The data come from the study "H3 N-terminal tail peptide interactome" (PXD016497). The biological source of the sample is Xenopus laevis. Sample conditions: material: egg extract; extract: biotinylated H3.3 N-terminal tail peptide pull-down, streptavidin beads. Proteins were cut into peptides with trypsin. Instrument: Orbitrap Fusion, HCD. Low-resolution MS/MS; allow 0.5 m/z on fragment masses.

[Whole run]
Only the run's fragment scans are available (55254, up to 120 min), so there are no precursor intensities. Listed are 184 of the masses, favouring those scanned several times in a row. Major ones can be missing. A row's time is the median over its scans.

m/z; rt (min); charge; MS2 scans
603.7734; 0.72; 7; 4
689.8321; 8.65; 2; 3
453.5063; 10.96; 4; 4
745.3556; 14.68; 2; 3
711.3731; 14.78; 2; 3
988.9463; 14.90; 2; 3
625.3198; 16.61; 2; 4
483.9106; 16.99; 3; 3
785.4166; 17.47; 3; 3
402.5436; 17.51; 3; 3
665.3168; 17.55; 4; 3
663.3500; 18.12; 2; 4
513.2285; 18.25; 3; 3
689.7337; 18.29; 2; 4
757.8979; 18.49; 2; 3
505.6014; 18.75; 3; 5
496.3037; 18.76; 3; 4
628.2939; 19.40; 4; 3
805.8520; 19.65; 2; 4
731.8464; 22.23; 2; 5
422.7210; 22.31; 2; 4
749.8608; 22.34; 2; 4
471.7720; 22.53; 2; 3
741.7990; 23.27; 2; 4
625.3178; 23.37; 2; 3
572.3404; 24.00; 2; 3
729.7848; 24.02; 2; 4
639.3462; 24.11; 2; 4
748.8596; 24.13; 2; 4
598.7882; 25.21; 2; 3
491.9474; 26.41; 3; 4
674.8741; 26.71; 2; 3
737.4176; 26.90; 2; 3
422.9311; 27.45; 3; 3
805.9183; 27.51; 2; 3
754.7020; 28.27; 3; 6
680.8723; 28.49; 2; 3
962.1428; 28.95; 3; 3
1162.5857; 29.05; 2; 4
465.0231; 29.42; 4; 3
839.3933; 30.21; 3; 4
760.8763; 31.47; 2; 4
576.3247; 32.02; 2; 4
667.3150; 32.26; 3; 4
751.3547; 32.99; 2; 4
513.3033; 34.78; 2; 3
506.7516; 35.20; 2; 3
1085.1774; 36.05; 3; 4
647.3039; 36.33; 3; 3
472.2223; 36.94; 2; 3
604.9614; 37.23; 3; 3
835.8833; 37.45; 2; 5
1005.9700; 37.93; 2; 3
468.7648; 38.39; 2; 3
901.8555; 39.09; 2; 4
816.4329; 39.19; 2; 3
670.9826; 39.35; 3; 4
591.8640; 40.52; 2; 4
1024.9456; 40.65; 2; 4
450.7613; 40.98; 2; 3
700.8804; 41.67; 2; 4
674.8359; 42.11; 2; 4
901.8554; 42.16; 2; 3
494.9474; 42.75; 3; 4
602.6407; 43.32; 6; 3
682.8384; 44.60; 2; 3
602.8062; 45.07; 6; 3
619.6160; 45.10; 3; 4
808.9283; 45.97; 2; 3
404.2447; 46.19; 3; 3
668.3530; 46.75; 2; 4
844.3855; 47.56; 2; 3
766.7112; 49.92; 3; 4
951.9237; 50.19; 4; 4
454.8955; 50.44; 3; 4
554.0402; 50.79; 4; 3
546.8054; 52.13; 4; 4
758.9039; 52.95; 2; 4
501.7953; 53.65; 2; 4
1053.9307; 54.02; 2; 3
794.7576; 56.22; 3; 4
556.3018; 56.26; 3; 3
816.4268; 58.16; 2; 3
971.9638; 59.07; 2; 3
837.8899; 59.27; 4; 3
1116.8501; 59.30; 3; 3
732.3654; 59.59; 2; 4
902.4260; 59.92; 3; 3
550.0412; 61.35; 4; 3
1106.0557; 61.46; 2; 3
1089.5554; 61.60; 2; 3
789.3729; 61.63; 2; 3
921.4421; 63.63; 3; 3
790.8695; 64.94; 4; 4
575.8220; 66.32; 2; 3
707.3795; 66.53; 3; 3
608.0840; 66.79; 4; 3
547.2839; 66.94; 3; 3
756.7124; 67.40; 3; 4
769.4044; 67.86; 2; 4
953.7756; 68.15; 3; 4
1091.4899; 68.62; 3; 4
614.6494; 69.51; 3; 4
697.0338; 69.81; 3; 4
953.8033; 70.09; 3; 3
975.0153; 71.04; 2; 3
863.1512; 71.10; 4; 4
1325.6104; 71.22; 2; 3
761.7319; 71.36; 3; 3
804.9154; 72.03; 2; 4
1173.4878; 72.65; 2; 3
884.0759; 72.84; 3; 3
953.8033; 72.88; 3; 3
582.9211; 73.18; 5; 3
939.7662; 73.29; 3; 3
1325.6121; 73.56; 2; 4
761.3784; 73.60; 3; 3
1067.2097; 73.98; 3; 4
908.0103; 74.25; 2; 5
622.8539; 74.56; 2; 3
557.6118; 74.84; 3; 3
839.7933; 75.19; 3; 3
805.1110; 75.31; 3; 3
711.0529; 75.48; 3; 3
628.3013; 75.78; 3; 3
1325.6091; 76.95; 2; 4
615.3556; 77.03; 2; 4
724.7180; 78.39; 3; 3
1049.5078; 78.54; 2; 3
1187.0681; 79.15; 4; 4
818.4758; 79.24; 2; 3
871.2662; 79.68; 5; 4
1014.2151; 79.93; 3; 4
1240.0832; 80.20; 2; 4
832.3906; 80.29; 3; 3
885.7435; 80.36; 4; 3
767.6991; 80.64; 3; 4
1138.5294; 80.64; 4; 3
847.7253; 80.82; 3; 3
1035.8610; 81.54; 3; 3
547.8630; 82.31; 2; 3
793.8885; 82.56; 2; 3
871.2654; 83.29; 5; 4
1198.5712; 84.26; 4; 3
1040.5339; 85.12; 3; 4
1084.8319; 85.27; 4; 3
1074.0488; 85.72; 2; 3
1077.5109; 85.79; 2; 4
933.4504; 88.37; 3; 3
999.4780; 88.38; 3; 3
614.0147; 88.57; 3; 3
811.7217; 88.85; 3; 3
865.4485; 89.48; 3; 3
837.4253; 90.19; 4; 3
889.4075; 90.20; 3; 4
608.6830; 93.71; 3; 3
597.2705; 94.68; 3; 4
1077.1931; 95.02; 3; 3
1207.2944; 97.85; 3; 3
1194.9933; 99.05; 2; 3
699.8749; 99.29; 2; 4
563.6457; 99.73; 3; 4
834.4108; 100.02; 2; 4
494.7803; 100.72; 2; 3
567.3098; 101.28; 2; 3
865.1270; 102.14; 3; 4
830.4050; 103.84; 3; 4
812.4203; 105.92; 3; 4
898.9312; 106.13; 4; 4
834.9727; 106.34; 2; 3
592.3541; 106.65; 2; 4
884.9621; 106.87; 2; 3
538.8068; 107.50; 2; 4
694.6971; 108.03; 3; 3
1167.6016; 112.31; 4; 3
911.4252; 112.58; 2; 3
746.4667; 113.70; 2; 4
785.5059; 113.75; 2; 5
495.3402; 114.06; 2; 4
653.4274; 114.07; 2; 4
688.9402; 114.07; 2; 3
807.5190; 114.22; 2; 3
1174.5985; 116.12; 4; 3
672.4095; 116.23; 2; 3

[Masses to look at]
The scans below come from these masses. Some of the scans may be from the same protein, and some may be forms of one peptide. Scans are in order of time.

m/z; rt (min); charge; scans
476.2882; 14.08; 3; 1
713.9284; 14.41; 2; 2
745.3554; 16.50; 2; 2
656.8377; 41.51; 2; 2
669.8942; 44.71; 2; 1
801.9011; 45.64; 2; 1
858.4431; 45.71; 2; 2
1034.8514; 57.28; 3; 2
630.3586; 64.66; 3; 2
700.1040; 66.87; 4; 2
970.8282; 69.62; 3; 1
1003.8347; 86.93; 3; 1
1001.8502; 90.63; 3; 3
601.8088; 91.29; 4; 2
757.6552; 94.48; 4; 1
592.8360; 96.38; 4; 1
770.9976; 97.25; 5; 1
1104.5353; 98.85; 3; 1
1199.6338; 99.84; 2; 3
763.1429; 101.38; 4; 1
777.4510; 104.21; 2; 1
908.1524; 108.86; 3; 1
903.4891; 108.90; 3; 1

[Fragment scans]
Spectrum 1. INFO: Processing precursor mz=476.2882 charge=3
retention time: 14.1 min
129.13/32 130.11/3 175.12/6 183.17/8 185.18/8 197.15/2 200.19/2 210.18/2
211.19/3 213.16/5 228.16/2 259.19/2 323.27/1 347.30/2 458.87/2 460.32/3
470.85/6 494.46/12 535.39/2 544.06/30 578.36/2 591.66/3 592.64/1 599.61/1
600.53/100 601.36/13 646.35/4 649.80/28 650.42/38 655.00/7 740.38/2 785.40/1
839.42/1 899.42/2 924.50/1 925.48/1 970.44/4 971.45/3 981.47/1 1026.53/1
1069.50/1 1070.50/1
Top candidate: KVLVANRGEIATR, very strong, 99%
Annotation:
y11++	600.53
y10++	544.06
y12++	649.80
y9++	494.46
y1	175.12
y9-NH3	970.44
y6	646.35
y4	460.32
y9-NH3 iso1	971.45
b2-NH3	211.19
b2-H2O	210.18

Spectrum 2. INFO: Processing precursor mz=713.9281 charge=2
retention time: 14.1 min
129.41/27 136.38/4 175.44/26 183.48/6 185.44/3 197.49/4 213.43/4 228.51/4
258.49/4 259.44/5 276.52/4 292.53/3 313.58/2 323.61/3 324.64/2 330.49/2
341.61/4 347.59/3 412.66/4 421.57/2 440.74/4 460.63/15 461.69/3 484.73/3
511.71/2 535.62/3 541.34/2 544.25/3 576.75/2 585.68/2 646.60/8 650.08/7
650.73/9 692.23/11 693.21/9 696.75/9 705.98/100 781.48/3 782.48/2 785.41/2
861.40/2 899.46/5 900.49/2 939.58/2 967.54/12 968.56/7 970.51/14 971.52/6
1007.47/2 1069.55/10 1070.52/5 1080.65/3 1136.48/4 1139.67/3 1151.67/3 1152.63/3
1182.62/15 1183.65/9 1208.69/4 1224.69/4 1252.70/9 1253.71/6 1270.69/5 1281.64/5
Same neutral mass as scan 1, at another charge and at about the same time. The peaks in common include scan 1's y1, y4, y6, y10++ and y12++.
Top candidate: KVLVANRGEIATR, very strong, 99%
Annotation:
y1	175.44
y4	460.63
b9	967.54
b12	1252.70
y6	646.60
y12++	650.08
b9 iso1	968.56
b12 iso1	1253.71
y2-NH3	259.44
y2	276.52
a4	412.66
y2-H2O	258.49
b2	228.51
b3	341.61
y3	347.59
y4 iso1	461.69
y10++	544.25
b5	511.71
y3-NH3	330.49

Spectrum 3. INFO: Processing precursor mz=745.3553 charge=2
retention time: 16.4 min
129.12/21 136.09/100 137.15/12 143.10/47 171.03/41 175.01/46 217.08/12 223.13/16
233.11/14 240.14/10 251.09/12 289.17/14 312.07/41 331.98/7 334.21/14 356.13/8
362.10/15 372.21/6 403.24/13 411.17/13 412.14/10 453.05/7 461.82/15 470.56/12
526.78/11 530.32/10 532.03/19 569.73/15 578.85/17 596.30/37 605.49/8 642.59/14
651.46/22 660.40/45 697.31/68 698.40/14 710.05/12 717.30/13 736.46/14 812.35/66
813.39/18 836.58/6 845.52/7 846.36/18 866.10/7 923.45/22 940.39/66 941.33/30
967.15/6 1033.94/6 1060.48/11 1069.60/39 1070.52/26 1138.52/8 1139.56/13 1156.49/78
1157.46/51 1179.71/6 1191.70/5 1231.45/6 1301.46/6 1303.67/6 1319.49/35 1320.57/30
Top candidate: AVYSEQDTGQVHR, very strong, 99%
Annotation:
immonium Y	136.09
y10	1156.49
y6	697.31
y7	812.35
y8	940.39
y10 iso1	1157.46
a2	143.10
y1	175.01
y11++	660.40
y2	312.07
b2	171.03
y9	1069.60
y5	596.30
y11	1319.49
y8 iso1	941.33
y11 iso1	1320.57
y9 iso1	1070.52
y11-H2O++	651.46
b5-H2O	532.03
y7 iso1	813.39
y10++	578.85
y10-H2O++	569.73
y8-H2O++	461.82
b3	334.21
y6 iso1	698.40
precursor-H2O++	736.46
y3	411.17
b4-H2O	403.24
y12++	710.05
y10-H2O	1138.52
y11-H2O	1301.46

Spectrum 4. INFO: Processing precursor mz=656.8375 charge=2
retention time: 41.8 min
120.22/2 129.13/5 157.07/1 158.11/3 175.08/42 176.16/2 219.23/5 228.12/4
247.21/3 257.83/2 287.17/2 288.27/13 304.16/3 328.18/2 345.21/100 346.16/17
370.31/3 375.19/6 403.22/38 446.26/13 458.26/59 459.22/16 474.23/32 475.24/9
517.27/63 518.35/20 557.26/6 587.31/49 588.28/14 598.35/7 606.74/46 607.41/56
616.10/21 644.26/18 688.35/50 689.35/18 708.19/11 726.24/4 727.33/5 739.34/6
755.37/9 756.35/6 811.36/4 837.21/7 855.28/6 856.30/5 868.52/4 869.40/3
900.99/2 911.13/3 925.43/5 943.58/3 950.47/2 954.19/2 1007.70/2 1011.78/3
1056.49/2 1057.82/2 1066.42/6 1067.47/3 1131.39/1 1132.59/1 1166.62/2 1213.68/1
Top candidate: VFRAC[+47.9847]TELGIR, strong, 90%
Annotation:
y3	345.21
y4	458.26
y10++	607.41
y6	688.35
y5	587.31
y1	175.08
b3	403.22
b4	474.23
y6 iso1	689.35
y4 iso1	459.22
y5 iso1	588.28
y2	288.27
a4	446.26
b6-H2O	708.19
b4 iso1	475.24
y10-H2O++	598.35
a3	375.19
b7	855.28
y9	1066.42
a2	219.23
b6	726.24
y9 iso1	1067.47
b2	247.21
y1-NH3	158.11
y3-NH3	328.18
b8-H2O	950.47
y1-H2O	157.07

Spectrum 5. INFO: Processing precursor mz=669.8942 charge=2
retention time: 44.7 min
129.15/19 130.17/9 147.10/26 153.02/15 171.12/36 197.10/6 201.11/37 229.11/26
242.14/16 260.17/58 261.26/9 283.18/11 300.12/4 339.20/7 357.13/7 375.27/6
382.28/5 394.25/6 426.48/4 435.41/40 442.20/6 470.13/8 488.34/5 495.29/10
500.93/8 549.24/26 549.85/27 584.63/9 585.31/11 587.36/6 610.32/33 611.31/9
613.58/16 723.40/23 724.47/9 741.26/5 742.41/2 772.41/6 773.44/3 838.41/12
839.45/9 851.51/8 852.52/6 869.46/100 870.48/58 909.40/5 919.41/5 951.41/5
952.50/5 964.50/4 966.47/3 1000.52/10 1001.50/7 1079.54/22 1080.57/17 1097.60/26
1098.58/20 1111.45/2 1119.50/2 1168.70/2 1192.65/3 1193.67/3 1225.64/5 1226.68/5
Top candidate: IGAPMPGKVIDIK, very strong, 99%
Annotation:
y8	869.46
y8 iso1	870.48
y2	260.17
y8++	435.41
b2	171.12
y1	147.10
b6-H2O	549.24
y10	1097.60
b11	1079.54
y10 iso1	1098.58
y1-H2O	129.15
y12++	613.58
b3	242.14
b2-H2O	153.02
y11++	585.31
y9	1000.52
b9 or y8-H2O	851.51
y9++	500.93
b5	470.13
y3-H2O	357.13
y9 iso1	1001.50
b4	339.20
y3	375.27
y7	772.41
y5	587.36
a5	442.20
y4	488.34
y12	1225.64
b10	964.50
y7 iso1	773.44
b12	1192.65
y11	1168.70

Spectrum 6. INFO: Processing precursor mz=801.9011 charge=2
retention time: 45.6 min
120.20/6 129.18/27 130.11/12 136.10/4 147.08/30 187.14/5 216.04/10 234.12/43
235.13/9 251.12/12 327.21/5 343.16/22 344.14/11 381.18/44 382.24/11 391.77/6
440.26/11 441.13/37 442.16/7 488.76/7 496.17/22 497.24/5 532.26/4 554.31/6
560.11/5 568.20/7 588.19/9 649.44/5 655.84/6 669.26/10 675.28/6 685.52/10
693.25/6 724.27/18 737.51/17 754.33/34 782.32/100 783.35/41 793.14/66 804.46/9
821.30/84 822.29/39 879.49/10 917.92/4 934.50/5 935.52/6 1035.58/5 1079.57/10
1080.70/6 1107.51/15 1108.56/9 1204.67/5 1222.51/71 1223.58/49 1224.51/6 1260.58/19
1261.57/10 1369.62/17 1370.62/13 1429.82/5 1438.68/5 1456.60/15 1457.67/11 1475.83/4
Top candidate: EGRPGATLPPMDFSK, very strong, 99%
Annotation:
b8	782.32
y7	821.30
b12	1222.51
precursor-H2O++	793.14
b12 iso1	1223.58
y3	381.18
y2	234.12
b8 iso1	783.35
y7 iso1	822.29
a8	754.33
y1	147.08
y4	496.17
b3	343.16
y12	1260.58
y6	724.27
b13	1369.62
y14++	737.51
b11	1107.51
b14	1456.60
b13 iso1	1370.62
b14 iso1	1457.67
y3 iso1	382.24
b4	440.26
b9	879.49
b13++	685.52
b7	669.26
y2-H2O	216.04
y12 iso1	1261.57
b11 iso1	1108.56
b6	568.20
b10++	488.76
immonium F	120.20
b8++	391.77
y8	934.50
b5	497.24
b12-H2O	1204.67
b2	187.14
b14-H2O	1438.68
y9	1035.58

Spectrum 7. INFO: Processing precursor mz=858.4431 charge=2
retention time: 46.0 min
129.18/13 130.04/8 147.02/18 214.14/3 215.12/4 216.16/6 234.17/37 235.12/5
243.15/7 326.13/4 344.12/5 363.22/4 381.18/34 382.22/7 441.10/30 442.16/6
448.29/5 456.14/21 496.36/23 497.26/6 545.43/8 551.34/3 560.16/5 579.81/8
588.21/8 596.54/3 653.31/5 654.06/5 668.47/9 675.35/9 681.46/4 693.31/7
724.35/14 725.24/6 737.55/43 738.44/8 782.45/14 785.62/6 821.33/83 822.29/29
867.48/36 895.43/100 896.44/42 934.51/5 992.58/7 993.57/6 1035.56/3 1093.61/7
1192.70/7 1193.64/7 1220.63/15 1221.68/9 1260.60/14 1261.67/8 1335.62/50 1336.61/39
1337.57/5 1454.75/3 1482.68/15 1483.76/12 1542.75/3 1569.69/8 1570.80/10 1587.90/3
Against scan 6, this peptide measures about 113.08 Da heavier. Shared peaks include scan 6's y3, y4, y6, y7, y8, y9, y12 and y14++. Shifted by that mass, divided by the ion's charge: scan 6's b3 to 456.14 (b4 here), b6 to 681.46 (b7 here), b7 to 782.45 (b8 here), b8 to 895.43 (b9 here), b8++ to 448.29 (b9++ here).
Top candidate: IEGRPGATLPPMDFSK, very strong, 99%
Annotation:
b9	895.43
y7	821.33
b13	1335.62
y14++	737.55
b9 iso1	896.44
b13 iso1	1336.61
y2	234.17
a9	867.48
y3	381.18
y7 iso1	822.29
y4	496.36
b4	456.14
y1	147.02
b14	1482.68
b12	1220.63
y12	1260.60
y6	724.35
b8	782.45
y1-H2O	129.18
b14 iso1	1483.76
b13++	668.47
b12 iso1	1221.68
y12 iso1	1261.67
b15	1569.69
b2	243.15
a12	1192.70
b10	992.58
y3 iso1	382.22
y6 iso1	725.24
y2-H2O	216.16
y4 iso1	497.26
b9++	448.29
a7	653.31
y8	934.51
a2	215.12
b7	681.46
y3-H2O	363.22
y9	1035.56
a14	1454.75

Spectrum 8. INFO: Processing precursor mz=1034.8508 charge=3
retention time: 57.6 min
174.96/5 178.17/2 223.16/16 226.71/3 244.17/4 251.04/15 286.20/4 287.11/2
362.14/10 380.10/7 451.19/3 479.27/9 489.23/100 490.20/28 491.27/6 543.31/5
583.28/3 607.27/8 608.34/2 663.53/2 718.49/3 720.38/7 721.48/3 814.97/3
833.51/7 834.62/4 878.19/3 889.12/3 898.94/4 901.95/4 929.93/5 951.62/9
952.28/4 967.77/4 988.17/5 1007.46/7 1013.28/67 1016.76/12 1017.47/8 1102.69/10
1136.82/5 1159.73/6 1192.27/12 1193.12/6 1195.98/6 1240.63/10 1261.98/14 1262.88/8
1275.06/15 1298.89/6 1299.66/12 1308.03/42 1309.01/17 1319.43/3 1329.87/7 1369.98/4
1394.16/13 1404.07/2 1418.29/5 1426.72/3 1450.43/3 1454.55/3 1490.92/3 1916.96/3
Top candidate: HIEVQILGDKYGNVVHLYERDC[+31.9898]SVQR, very weak, 35%
Annotation:
y4	489.23
b22++	1308.03
y4 iso1	490.20
a2	223.16
b2	251.04
y20++	1192.27
b21++	1240.63
b3-H2O	362.14
b4	479.27
y24+++	951.62
b5	607.27
y8-NH3	1007.46
b6	720.38
b3	380.10
y1	174.96
y2-NH3	286.20
b16++	901.95
a4	451.19
b6 iso1	721.48
y24++	1426.72
b5 iso1	608.34

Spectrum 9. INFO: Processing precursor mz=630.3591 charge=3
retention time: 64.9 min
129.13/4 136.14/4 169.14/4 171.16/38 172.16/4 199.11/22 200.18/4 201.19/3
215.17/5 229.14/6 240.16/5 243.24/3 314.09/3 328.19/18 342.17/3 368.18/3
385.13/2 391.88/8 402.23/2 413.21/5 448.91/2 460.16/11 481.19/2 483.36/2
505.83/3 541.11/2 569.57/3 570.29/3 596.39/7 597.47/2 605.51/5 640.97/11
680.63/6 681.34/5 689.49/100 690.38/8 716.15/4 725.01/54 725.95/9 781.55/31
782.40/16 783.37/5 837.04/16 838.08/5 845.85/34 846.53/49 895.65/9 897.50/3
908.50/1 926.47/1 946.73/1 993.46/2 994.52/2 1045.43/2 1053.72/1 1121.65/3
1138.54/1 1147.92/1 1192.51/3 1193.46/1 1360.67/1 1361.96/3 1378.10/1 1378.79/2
Top candidate: VVEIAPAAQLDLQLRD[-18.0106]R, moderate, 80%
Annotation:
y12++	689.49
y13++	725.01
a2	171.16
y15++	845.85
y14++	781.55
b2	199.11
b3	328.19
y15-H2O++	837.04
y11++	640.97
y12+++	460.16
y16++	895.65
y6++	391.88
y10-H2O++	596.39
y10++	605.51
y7	897.50
y8++	505.83
y9-NH3	1121.65
y4	541.11
y9	1138.54

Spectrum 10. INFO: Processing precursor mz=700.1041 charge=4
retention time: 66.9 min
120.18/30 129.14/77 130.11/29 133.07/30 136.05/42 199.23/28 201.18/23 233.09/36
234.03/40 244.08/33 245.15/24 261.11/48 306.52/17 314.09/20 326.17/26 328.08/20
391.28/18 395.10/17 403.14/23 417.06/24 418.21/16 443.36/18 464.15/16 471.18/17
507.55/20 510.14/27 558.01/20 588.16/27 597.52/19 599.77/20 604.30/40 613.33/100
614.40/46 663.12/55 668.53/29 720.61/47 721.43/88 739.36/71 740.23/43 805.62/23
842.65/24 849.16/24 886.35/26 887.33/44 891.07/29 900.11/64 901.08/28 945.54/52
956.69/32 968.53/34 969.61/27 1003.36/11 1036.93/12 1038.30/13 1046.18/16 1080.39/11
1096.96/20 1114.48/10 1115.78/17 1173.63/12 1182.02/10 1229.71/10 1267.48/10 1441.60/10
Top candidate: HGTVDTQFIDENPDLFNLKPVQNR, very strong, 99%
Annotation:
y5	613.33
b7	739.36
y15++	900.11
y12++	720.61
y5 iso1	614.40
b7 iso1	740.23
y8	968.53
y16++	956.69
immonium F	120.18
y15-H2O++	891.07
y8 iso1	969.61
b5	510.14
b8	886.35
y14++	842.65
y3	417.06
b10++	558.01
b4	395.10
y9	1115.78
b10	1114.48

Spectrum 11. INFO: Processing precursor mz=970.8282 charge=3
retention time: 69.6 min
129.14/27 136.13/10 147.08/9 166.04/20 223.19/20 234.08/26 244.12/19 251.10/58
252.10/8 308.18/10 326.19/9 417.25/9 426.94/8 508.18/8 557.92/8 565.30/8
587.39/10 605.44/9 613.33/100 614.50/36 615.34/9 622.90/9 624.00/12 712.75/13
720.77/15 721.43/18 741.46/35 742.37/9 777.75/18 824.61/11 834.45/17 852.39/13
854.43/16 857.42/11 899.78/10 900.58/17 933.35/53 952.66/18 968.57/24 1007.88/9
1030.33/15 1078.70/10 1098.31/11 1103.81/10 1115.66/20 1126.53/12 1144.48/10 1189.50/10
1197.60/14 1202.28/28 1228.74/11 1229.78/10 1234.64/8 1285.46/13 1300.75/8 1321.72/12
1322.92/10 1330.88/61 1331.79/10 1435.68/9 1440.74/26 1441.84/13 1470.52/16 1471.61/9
Against scan 10, this peptide measures about 113.08 Da heavier. Recurring here: that scan's y3, y5, y8, y9, y12++ and y15++. Shifted by that mass: that scan's b4 to 508.18 (b5 here), b7 to 852.39 (b8 here).
Top candidate: LHGTVDTQFIDENPDLFNLKPVQNR, very strong, 99%
Annotation:
y5	613.33
y23++	1330.88
b2	251.10
y24+++	933.35
y5 iso1	614.50
y6	741.46
y20++	1202.28
y12	1440.74
y8	968.57
a2	223.19
y9	1115.66
y7	854.43
b13	1470.52
y12++	720.77
y17++	1030.33
y12 iso1	1441.84
b8	852.39
y23-H2O++	1321.72
y10	1228.74
y19++	1144.48
b3	308.18
y10 iso1	1229.78
y15++	899.78
y6 iso1	742.37
y3	417.25
b13 iso1	1471.61
b5	508.18
b8++	426.94

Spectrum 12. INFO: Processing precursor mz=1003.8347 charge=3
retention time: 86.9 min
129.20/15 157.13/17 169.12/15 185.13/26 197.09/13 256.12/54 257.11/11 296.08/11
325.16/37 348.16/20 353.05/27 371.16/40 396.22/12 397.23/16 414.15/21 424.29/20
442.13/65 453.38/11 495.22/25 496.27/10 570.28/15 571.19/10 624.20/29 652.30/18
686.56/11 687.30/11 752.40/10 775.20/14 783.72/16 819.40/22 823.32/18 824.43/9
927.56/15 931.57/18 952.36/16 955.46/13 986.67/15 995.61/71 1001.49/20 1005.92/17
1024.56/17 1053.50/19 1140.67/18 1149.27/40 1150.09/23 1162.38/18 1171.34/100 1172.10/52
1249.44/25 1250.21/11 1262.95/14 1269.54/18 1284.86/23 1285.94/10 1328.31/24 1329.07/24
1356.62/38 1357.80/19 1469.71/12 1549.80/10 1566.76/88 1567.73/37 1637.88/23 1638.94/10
Top candidate: AIAVSAGVPVVPGTDAPISCLTEAKEFSNK with a calcium ion in place of two protons (+37.947 Da); the site is not settled, strong, 90%
Annotation:
y22++	1171.34
y14	1566.76
b5	442.13
b3	256.12
y12	1356.62
y14 iso1	1567.73
y5	624.20
b2	185.13
y4	495.22
y26++	1328.31
y25++	1284.86
y15	1637.88
y15++	819.40
y3	348.16
y9	1053.50
y12 iso1	1357.80
y7	823.32
y11	1269.54
a2	157.13
y8	952.36
b7	570.28
y13	1469.71
b15++	687.30
y14-NH3	1549.80
y15 iso1	1638.94
y4 iso1	496.27
y6	752.40
y7 iso1	824.43

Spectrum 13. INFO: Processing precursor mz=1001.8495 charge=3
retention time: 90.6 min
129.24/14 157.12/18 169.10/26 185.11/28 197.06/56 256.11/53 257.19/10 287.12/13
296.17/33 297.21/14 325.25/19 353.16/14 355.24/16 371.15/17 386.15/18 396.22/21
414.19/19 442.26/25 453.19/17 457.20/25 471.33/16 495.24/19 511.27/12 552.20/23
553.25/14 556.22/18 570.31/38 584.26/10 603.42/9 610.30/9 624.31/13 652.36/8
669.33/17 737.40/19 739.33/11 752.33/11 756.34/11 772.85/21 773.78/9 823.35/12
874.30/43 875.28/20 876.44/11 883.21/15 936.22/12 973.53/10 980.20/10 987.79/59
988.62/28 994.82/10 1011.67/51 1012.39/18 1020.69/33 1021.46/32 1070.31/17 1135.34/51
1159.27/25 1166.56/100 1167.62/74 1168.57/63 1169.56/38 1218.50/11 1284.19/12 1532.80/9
Top candidate: AIAVSAGVPVVPGTDAPISC[+31.9898]LTEAKEFSNK, very weak, 35%
Annotation:
y10	1166.56
y10 iso1	1167.62
b3	256.11
y19-H2O++	1011.67
b7	570.31
y19++	1020.69
b2	185.11
y22-H2O++	1159.27
b5	442.26
b7-H2O	552.20
y4	495.24
a2	157.12
b8	669.33
y20++	1070.31
b4	355.24
y5	624.31
y7	823.35
y6	752.33
b14++	610.30

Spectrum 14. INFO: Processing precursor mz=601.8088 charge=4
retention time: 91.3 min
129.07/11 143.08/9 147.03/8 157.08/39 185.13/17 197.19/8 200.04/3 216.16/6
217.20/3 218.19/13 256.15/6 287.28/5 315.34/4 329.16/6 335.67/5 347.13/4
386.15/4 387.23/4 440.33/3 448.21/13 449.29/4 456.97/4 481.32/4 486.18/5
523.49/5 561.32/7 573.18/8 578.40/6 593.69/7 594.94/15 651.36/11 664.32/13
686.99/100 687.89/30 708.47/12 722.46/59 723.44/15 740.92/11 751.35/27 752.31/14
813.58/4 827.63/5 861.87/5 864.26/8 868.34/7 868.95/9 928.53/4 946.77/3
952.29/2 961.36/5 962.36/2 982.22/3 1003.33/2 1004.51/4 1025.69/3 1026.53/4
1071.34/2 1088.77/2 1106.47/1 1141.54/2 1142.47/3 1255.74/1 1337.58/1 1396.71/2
Compared with scan 12, this peptide measures about 605.28 Da lighter. Shared peaks include scan 12's b2, b3 and b15++. Shifted by that mass: scan 12's y6 to 147.03 (y1 here), y7 to 218.19 (y2 here), y8 to 347.13 (y3 here), y9 to 448.21 (y4 here), y11 to 664.32 (y6 here).
Top candidate: AIAVSAGVPVVPGTDAPISCLTEAK + a calcium ion in place of two protons (+37.947 Da) (site open), strong, 90%
Annotation:
b15++	686.99
b16++	722.46
a2	157.08
y7	751.35
b2	185.13
y7 iso1	752.31
y2	218.19
y4	448.21
y6	664.32
y1-H2O	129.07
b8-H2O	651.36
y8	864.26
y1	147.03
y5	561.32
y17++	868.34
y3-H2O	329.16
b3	256.15
b18++	827.63
y9	961.36
y3	347.13
y9++	481.32
y4 iso1	449.29
y2-H2O	200.04
y21++	1025.69
y20++	982.22
y9 iso1	962.36

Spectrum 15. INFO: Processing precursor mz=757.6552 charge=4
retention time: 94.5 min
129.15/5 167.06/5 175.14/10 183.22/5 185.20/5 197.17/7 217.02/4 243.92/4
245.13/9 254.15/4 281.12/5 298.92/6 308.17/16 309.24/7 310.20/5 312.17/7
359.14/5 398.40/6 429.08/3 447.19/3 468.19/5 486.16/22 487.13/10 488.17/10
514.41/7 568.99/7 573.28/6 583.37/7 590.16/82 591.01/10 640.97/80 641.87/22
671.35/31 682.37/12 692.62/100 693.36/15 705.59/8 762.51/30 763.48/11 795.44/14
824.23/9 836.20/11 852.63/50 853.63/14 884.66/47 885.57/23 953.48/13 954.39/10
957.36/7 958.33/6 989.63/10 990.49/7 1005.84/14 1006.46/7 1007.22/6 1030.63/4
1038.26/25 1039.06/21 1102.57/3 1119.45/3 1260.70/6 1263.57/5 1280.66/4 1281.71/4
Top candidate: ASPSSVDPVIPPIPM[+15.9949]NEPPPGFRDILLR, strong, 90%
Annotation:
y18+++	692.62
y15+++	590.16
y11++	640.97
y15++	884.66
y13++	762.51
y18++	1038.26
y21+++	795.44
b10	953.48
y14++	836.20
y1	175.14
y8	989.63
b10 iso1	954.39
y12++	705.59
y4	514.41
y26+++	957.36
y8 iso1	990.49
b13	1260.70
y11	1280.66
y11 iso1	1281.71

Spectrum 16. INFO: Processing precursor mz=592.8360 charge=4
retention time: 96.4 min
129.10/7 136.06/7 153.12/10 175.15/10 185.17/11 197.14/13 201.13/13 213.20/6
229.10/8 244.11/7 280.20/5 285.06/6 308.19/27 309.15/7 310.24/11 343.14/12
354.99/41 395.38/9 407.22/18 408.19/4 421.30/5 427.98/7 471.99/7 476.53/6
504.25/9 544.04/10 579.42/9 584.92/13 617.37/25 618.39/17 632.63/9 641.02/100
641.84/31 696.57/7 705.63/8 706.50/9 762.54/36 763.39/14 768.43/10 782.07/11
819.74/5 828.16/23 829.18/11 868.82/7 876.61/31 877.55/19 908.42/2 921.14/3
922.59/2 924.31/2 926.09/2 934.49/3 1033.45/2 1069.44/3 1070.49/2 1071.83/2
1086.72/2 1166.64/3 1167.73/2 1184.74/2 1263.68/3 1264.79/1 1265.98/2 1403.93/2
Compared with scan 15, this peptide measures about 659.28 Da lighter. The peaks in common include that scan's y1, y11++, y12++ and y13++.
Top candidate: PVIPPIPMNEPPPGFRDILLR, very strong, 99%
Annotation:
y11++	641.02
y13++	762.54
y15++	876.61
b6	617.37
y14++	828.16
b4	407.22
b2	197.14
y3++	201.13
b3	310.24
y6-NH3	768.43
y1	175.15
y9++	544.04
b5	504.25
y10+++	395.38
y12++	705.63
b4 iso1	408.19
y10-NH3	1166.64
y11-NH3	1263.68
y10-NH3 iso1	1167.73
y11-NH3 iso1	1264.79

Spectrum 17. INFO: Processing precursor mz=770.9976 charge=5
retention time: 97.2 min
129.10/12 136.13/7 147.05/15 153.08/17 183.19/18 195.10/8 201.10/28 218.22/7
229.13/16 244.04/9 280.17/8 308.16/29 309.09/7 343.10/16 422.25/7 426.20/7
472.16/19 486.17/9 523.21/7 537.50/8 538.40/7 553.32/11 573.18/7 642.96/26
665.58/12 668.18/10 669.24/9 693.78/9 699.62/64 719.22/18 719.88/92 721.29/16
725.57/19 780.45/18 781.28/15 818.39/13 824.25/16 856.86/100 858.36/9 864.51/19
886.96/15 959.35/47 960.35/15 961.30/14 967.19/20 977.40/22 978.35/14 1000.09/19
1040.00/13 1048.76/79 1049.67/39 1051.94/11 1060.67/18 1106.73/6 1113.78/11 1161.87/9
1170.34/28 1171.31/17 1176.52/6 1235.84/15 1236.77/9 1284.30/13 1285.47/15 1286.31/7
Top candidate: ASPSSVDPVIPPIPMNEPPPGFRDILLREGPEGFAK + an aluminium ion in place of three protons (+23.958 Da) (site open), weak, 40%
Annotation:
y23+++	856.86
y19++	1048.76
y19+++	699.62
y2-NH3	201.10
y21++ or y32+++	1170.34
b10	977.40
y18++	1000.09
b9	864.51
y21+++	780.45
y3++	183.19
y22+++	824.25
b4	343.10
y1	147.05
y22++ or b35+++	1235.84
b10 iso1	978.35
y23++	1284.30
y1-H2O	129.10
y12++	665.58
b7	668.18
y2	218.22
y4	422.25

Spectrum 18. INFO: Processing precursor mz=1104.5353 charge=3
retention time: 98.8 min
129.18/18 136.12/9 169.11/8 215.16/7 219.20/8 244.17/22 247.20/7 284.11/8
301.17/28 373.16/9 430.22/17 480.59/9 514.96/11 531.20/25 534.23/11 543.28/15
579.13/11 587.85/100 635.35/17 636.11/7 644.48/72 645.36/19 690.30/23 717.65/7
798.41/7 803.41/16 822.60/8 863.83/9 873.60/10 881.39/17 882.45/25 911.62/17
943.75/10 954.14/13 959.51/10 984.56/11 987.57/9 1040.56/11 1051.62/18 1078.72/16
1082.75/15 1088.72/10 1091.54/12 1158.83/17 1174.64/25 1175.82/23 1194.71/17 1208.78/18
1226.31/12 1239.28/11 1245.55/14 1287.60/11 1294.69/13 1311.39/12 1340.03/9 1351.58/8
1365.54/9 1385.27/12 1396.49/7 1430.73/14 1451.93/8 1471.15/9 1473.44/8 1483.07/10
Top candidate: VFEEYKDFGTQFGPVEC[+47.9847]LNTRLFLEGPK, strong, 85%
Annotation:
y10++	587.85
y11++	644.48
y3	301.17
y15++	882.45
y10	1174.64
y6	690.30
y10 iso1	1175.82
y2	244.17
y1-H2O	129.18
y4	430.22
y7	803.41
y5	543.28
b23++	1385.27
y17++	984.56
y11	1287.60
y8	959.51
immonium Y	136.12
a2	219.20
y3-NH3	284.11
b2	247.20

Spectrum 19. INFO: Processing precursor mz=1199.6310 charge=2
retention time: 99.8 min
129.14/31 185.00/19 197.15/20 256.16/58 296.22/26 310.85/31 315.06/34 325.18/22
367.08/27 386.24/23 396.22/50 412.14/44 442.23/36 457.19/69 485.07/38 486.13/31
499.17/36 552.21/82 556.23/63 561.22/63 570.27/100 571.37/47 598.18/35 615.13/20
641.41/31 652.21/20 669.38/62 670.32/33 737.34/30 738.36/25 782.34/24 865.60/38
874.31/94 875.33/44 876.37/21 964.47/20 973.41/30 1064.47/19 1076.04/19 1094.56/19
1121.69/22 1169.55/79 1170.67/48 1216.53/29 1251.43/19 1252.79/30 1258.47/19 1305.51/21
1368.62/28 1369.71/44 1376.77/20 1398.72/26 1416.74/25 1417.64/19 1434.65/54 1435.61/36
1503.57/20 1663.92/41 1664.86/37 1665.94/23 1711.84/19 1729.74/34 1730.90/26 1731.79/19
Top candidate: AIAVSAGVPVVPGTDAPISC[+31.9898]LTEAK, very weak, 35%
Annotation:
b7	570.27
b7-H2O	552.21
y5	561.22
b8	669.38
b3	256.16
y14	1434.65
b7 iso1	571.37
y17++ or b10	865.60
y14 iso1	1435.61
b5	442.23
y17	1729.74
b8 iso1	670.32
y1-H2O	129.14
y17 iso1	1730.90
y14-H2O	1416.74
b11	964.47
b2	185.00
y10	1064.47
y17-H2O	1711.84

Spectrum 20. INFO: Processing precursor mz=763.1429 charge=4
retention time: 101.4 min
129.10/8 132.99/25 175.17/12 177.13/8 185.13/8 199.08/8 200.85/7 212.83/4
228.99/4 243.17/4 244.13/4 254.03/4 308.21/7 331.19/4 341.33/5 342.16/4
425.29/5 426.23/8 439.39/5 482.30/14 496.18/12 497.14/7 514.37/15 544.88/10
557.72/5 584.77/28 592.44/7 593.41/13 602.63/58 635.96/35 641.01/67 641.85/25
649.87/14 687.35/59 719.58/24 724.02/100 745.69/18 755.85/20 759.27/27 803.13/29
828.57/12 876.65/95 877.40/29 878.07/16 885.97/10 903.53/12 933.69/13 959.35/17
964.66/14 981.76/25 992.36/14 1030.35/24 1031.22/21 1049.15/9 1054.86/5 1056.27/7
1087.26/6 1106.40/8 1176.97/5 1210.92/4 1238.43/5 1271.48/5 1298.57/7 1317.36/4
Top candidate: ASPSSVDPVIPPIPMNEPPPGFRDILLR + a calcium ion in place of two protons (+37.947 Da) (site open), weak, 40%
Annotation:
y15++	876.65
y11++	641.01
y18+++	687.35
y15+++	584.77
y17++	981.76
y18++	1030.35
y4	514.37
b13++	649.87
y26+++	964.66
b12++	593.41
y1	175.17
b10++ or y4-H2O	496.18
y24+++	903.53
b11++	544.88
y10++	592.44
b13	1298.57

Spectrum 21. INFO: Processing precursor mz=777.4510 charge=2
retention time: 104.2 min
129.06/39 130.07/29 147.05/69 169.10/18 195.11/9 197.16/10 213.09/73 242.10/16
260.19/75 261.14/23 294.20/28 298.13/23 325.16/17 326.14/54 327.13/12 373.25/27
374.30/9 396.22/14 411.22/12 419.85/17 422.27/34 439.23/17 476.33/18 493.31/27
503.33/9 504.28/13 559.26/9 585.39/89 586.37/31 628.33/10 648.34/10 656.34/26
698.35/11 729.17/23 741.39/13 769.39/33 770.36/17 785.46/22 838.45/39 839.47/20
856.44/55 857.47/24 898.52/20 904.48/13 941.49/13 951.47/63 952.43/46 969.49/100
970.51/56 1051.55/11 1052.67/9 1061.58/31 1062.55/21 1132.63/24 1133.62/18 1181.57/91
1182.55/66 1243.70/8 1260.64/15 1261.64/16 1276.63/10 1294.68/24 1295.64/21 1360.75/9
Top candidate: PPVQAYLSIPDIIK, very strong, 99%
Annotation:
b9	969.49
b11	1181.57
y5	585.39
y2	260.19
y1	147.05
b11 iso1	1182.55
b9-H2O	951.47
b9 iso1	970.51
b8	856.44
b9-H2O iso1	952.43
y1-H2O	129.06
b8-H2O	838.45
b4	422.27
b7	769.39
y9	1061.58
y5 iso1	586.37
b3	294.20
y3	373.25
b5	493.31
b6	656.34
b8 iso1	857.47
b12	1294.68
y10	1132.63
y13++	729.17
y7	785.46
b12 iso1	1295.64
y9 iso1	1062.55
b8-H2O iso1	839.47
y8	898.52
b5-NH3	476.33
y10 iso1	1133.62
b7 iso1	770.36
y2-H2O	242.10
y11	1260.64
a9	941.49
a7	741.39
y6	698.35
a6	628.33
b12-H2O	1276.63
y3 iso1	374.30
b2	195.11
y11-NH3	1243.70

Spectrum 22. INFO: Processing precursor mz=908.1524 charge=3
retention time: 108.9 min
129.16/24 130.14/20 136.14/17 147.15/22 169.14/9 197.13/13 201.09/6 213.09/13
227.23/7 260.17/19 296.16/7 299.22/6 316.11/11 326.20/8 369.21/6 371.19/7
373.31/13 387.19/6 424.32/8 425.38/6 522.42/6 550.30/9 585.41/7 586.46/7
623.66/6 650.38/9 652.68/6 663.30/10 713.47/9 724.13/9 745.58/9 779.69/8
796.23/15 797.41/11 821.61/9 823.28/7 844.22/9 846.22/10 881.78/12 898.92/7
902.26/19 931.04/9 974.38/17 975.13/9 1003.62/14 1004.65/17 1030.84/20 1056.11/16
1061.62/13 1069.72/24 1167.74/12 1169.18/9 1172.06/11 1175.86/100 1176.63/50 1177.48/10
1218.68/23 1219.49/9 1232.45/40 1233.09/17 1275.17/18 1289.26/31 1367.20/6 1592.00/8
Top candidate: unassigned

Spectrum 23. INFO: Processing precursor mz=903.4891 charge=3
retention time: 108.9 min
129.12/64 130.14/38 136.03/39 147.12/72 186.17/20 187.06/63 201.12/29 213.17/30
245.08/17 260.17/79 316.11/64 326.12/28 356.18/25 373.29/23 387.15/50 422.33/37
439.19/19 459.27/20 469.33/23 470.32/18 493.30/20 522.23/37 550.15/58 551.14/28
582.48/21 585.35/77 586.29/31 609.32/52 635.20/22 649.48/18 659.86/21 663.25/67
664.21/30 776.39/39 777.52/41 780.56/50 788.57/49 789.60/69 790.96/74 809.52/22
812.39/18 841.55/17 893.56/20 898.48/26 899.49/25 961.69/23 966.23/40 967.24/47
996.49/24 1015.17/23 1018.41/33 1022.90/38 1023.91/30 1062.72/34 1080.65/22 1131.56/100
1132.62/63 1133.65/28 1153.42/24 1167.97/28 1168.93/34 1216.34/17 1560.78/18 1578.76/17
Top candidate: no confident match

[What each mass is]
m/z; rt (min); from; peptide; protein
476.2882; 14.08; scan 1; KVLVANRGEIATR; Pyruvate carboxylase (A0A1L8GCZ4)
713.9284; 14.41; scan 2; KVLVANRGEIATR; Pyruvate carboxylase (A0A1L8GCZ4)
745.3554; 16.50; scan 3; AVYSEQDTGQVHR; a variant or close relative of Pyruvate carboxylase (A0A1L8GCZ4)
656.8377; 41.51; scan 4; VFRAC[+47.9847]TELGIR; Pyruvate carboxylase (A0A1L8GCZ4)
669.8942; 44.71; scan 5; IGAPMPGKVIDIK; a variant or close relative of Pyruvate carboxylase (A0A1L8GCZ4)
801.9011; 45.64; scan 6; EGRPGATLPPMDFSK; a variant or close relative of Pyruvate carboxylase (A0A1L8GCZ4)
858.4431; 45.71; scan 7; IEGRPGATLPPMDFSK; a variant or close relative of Pyruvate carboxylase (A0A1L8GCZ4)
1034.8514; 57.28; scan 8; HIEVQILGDKYGNVVHLYERDC[+31.9898]SVQR (only a guess); a variant or close relative of Pyruvate carboxylase (A0A1L8GCZ4), if the peptide is right
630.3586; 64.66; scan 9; VVEIAPAAQLDLQLRD[-18.0106]R (uncertain); a variant or close relative of Pyruvate carboxylase (A0A1L8GCZ4), if the peptide is right
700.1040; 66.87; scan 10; HGTVDTQFIDENPDLFNLKPVQNR; a variant or close relative of Pyruvate carboxylase (A0A1L8GCZ4)
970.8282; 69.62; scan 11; LHGTVDTQFIDENPDLFNLKPVQNR; a variant or close relative of Pyruvate carboxylase (A0A1L8GCZ4)
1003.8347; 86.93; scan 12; AIAVSAGVPVVPGTDAPISCLTEAKEFSNK and a calcium ion in place of two protons (+37.947 Da), position not fixed by the fragments; a variant or close relative of Pyruvate carboxylase (A0A1L8GCZ4)
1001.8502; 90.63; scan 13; AIAVSAGVPVVPGTDAPISC[+31.9898]LTEAKEFSNK (only a guess); a variant or close relative of Pyruvate carboxylase (A0A1L8GCZ4), if the peptide is right
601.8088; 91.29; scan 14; AIAVSAGVPVVPGTDAPISCLTEAK + a calcium ion in place of two protons (+37.947 Da) (site open); a variant or close relative of Pyruvate carboxylase (A0A1L8GCZ4)
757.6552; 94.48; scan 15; ASPSSVDPVIPPIPM[+15.9949]NEPPPGFRDILLR; a variant or close relative of Pyruvate carboxylase (A0A1L8GCZ4)
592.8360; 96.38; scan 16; PVIPPIPMNEPPPGFRDILLR; a variant or close relative of Pyruvate carboxylase (A0A1L8GCZ4)
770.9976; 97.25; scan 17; ASPSSVDPVIPPIPMNEPPPGFRDILLREGPEGFAK + an aluminium ion in place of three protons (+23.958 Da) (site open) (only a guess); a variant or close relative of Pyruvate carboxylase (A0A1L8GCZ4), if the peptide is right
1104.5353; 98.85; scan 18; VFEEYKDFGTQFGPVEC[+47.9847]LNTRLFLEGPK; a variant or close relative of Pyruvate carboxylase (A0A1L8GCZ4)
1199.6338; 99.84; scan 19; AIAVSAGVPVVPGTDAPISC[+31.9898]LTEAK (only a guess); a variant or close relative of Pyruvate carboxylase (A0A1L8GCZ4), if the peptide is right
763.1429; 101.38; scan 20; ASPSSVDPVIPPIPMNEPPPGFRDILLR with a calcium ion in place of two protons (+37.947 Da); the site is not settled (only a guess); a variant or close relative of Pyruvate carboxylase (A0A1L8GCZ4), if the peptide is right
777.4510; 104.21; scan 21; PPVQAYLSIPDIIK; a variant or close relative of Pyruvate carboxylase (A0A1L8GCZ4)
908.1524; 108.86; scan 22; no label; -
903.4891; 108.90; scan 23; no label; -

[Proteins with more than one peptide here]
- Scans 1, 2, 3, 4, 5, 6, 7, 10, 11, 12, 14, 15, 16, 18 and 21: 14 peptides of Pyruvate carboxylase (LOC108715122, A0A1L8GCZ4) or of its close relatives. Scans 8, 9, 13, 17, 19 and 20 may belong here too.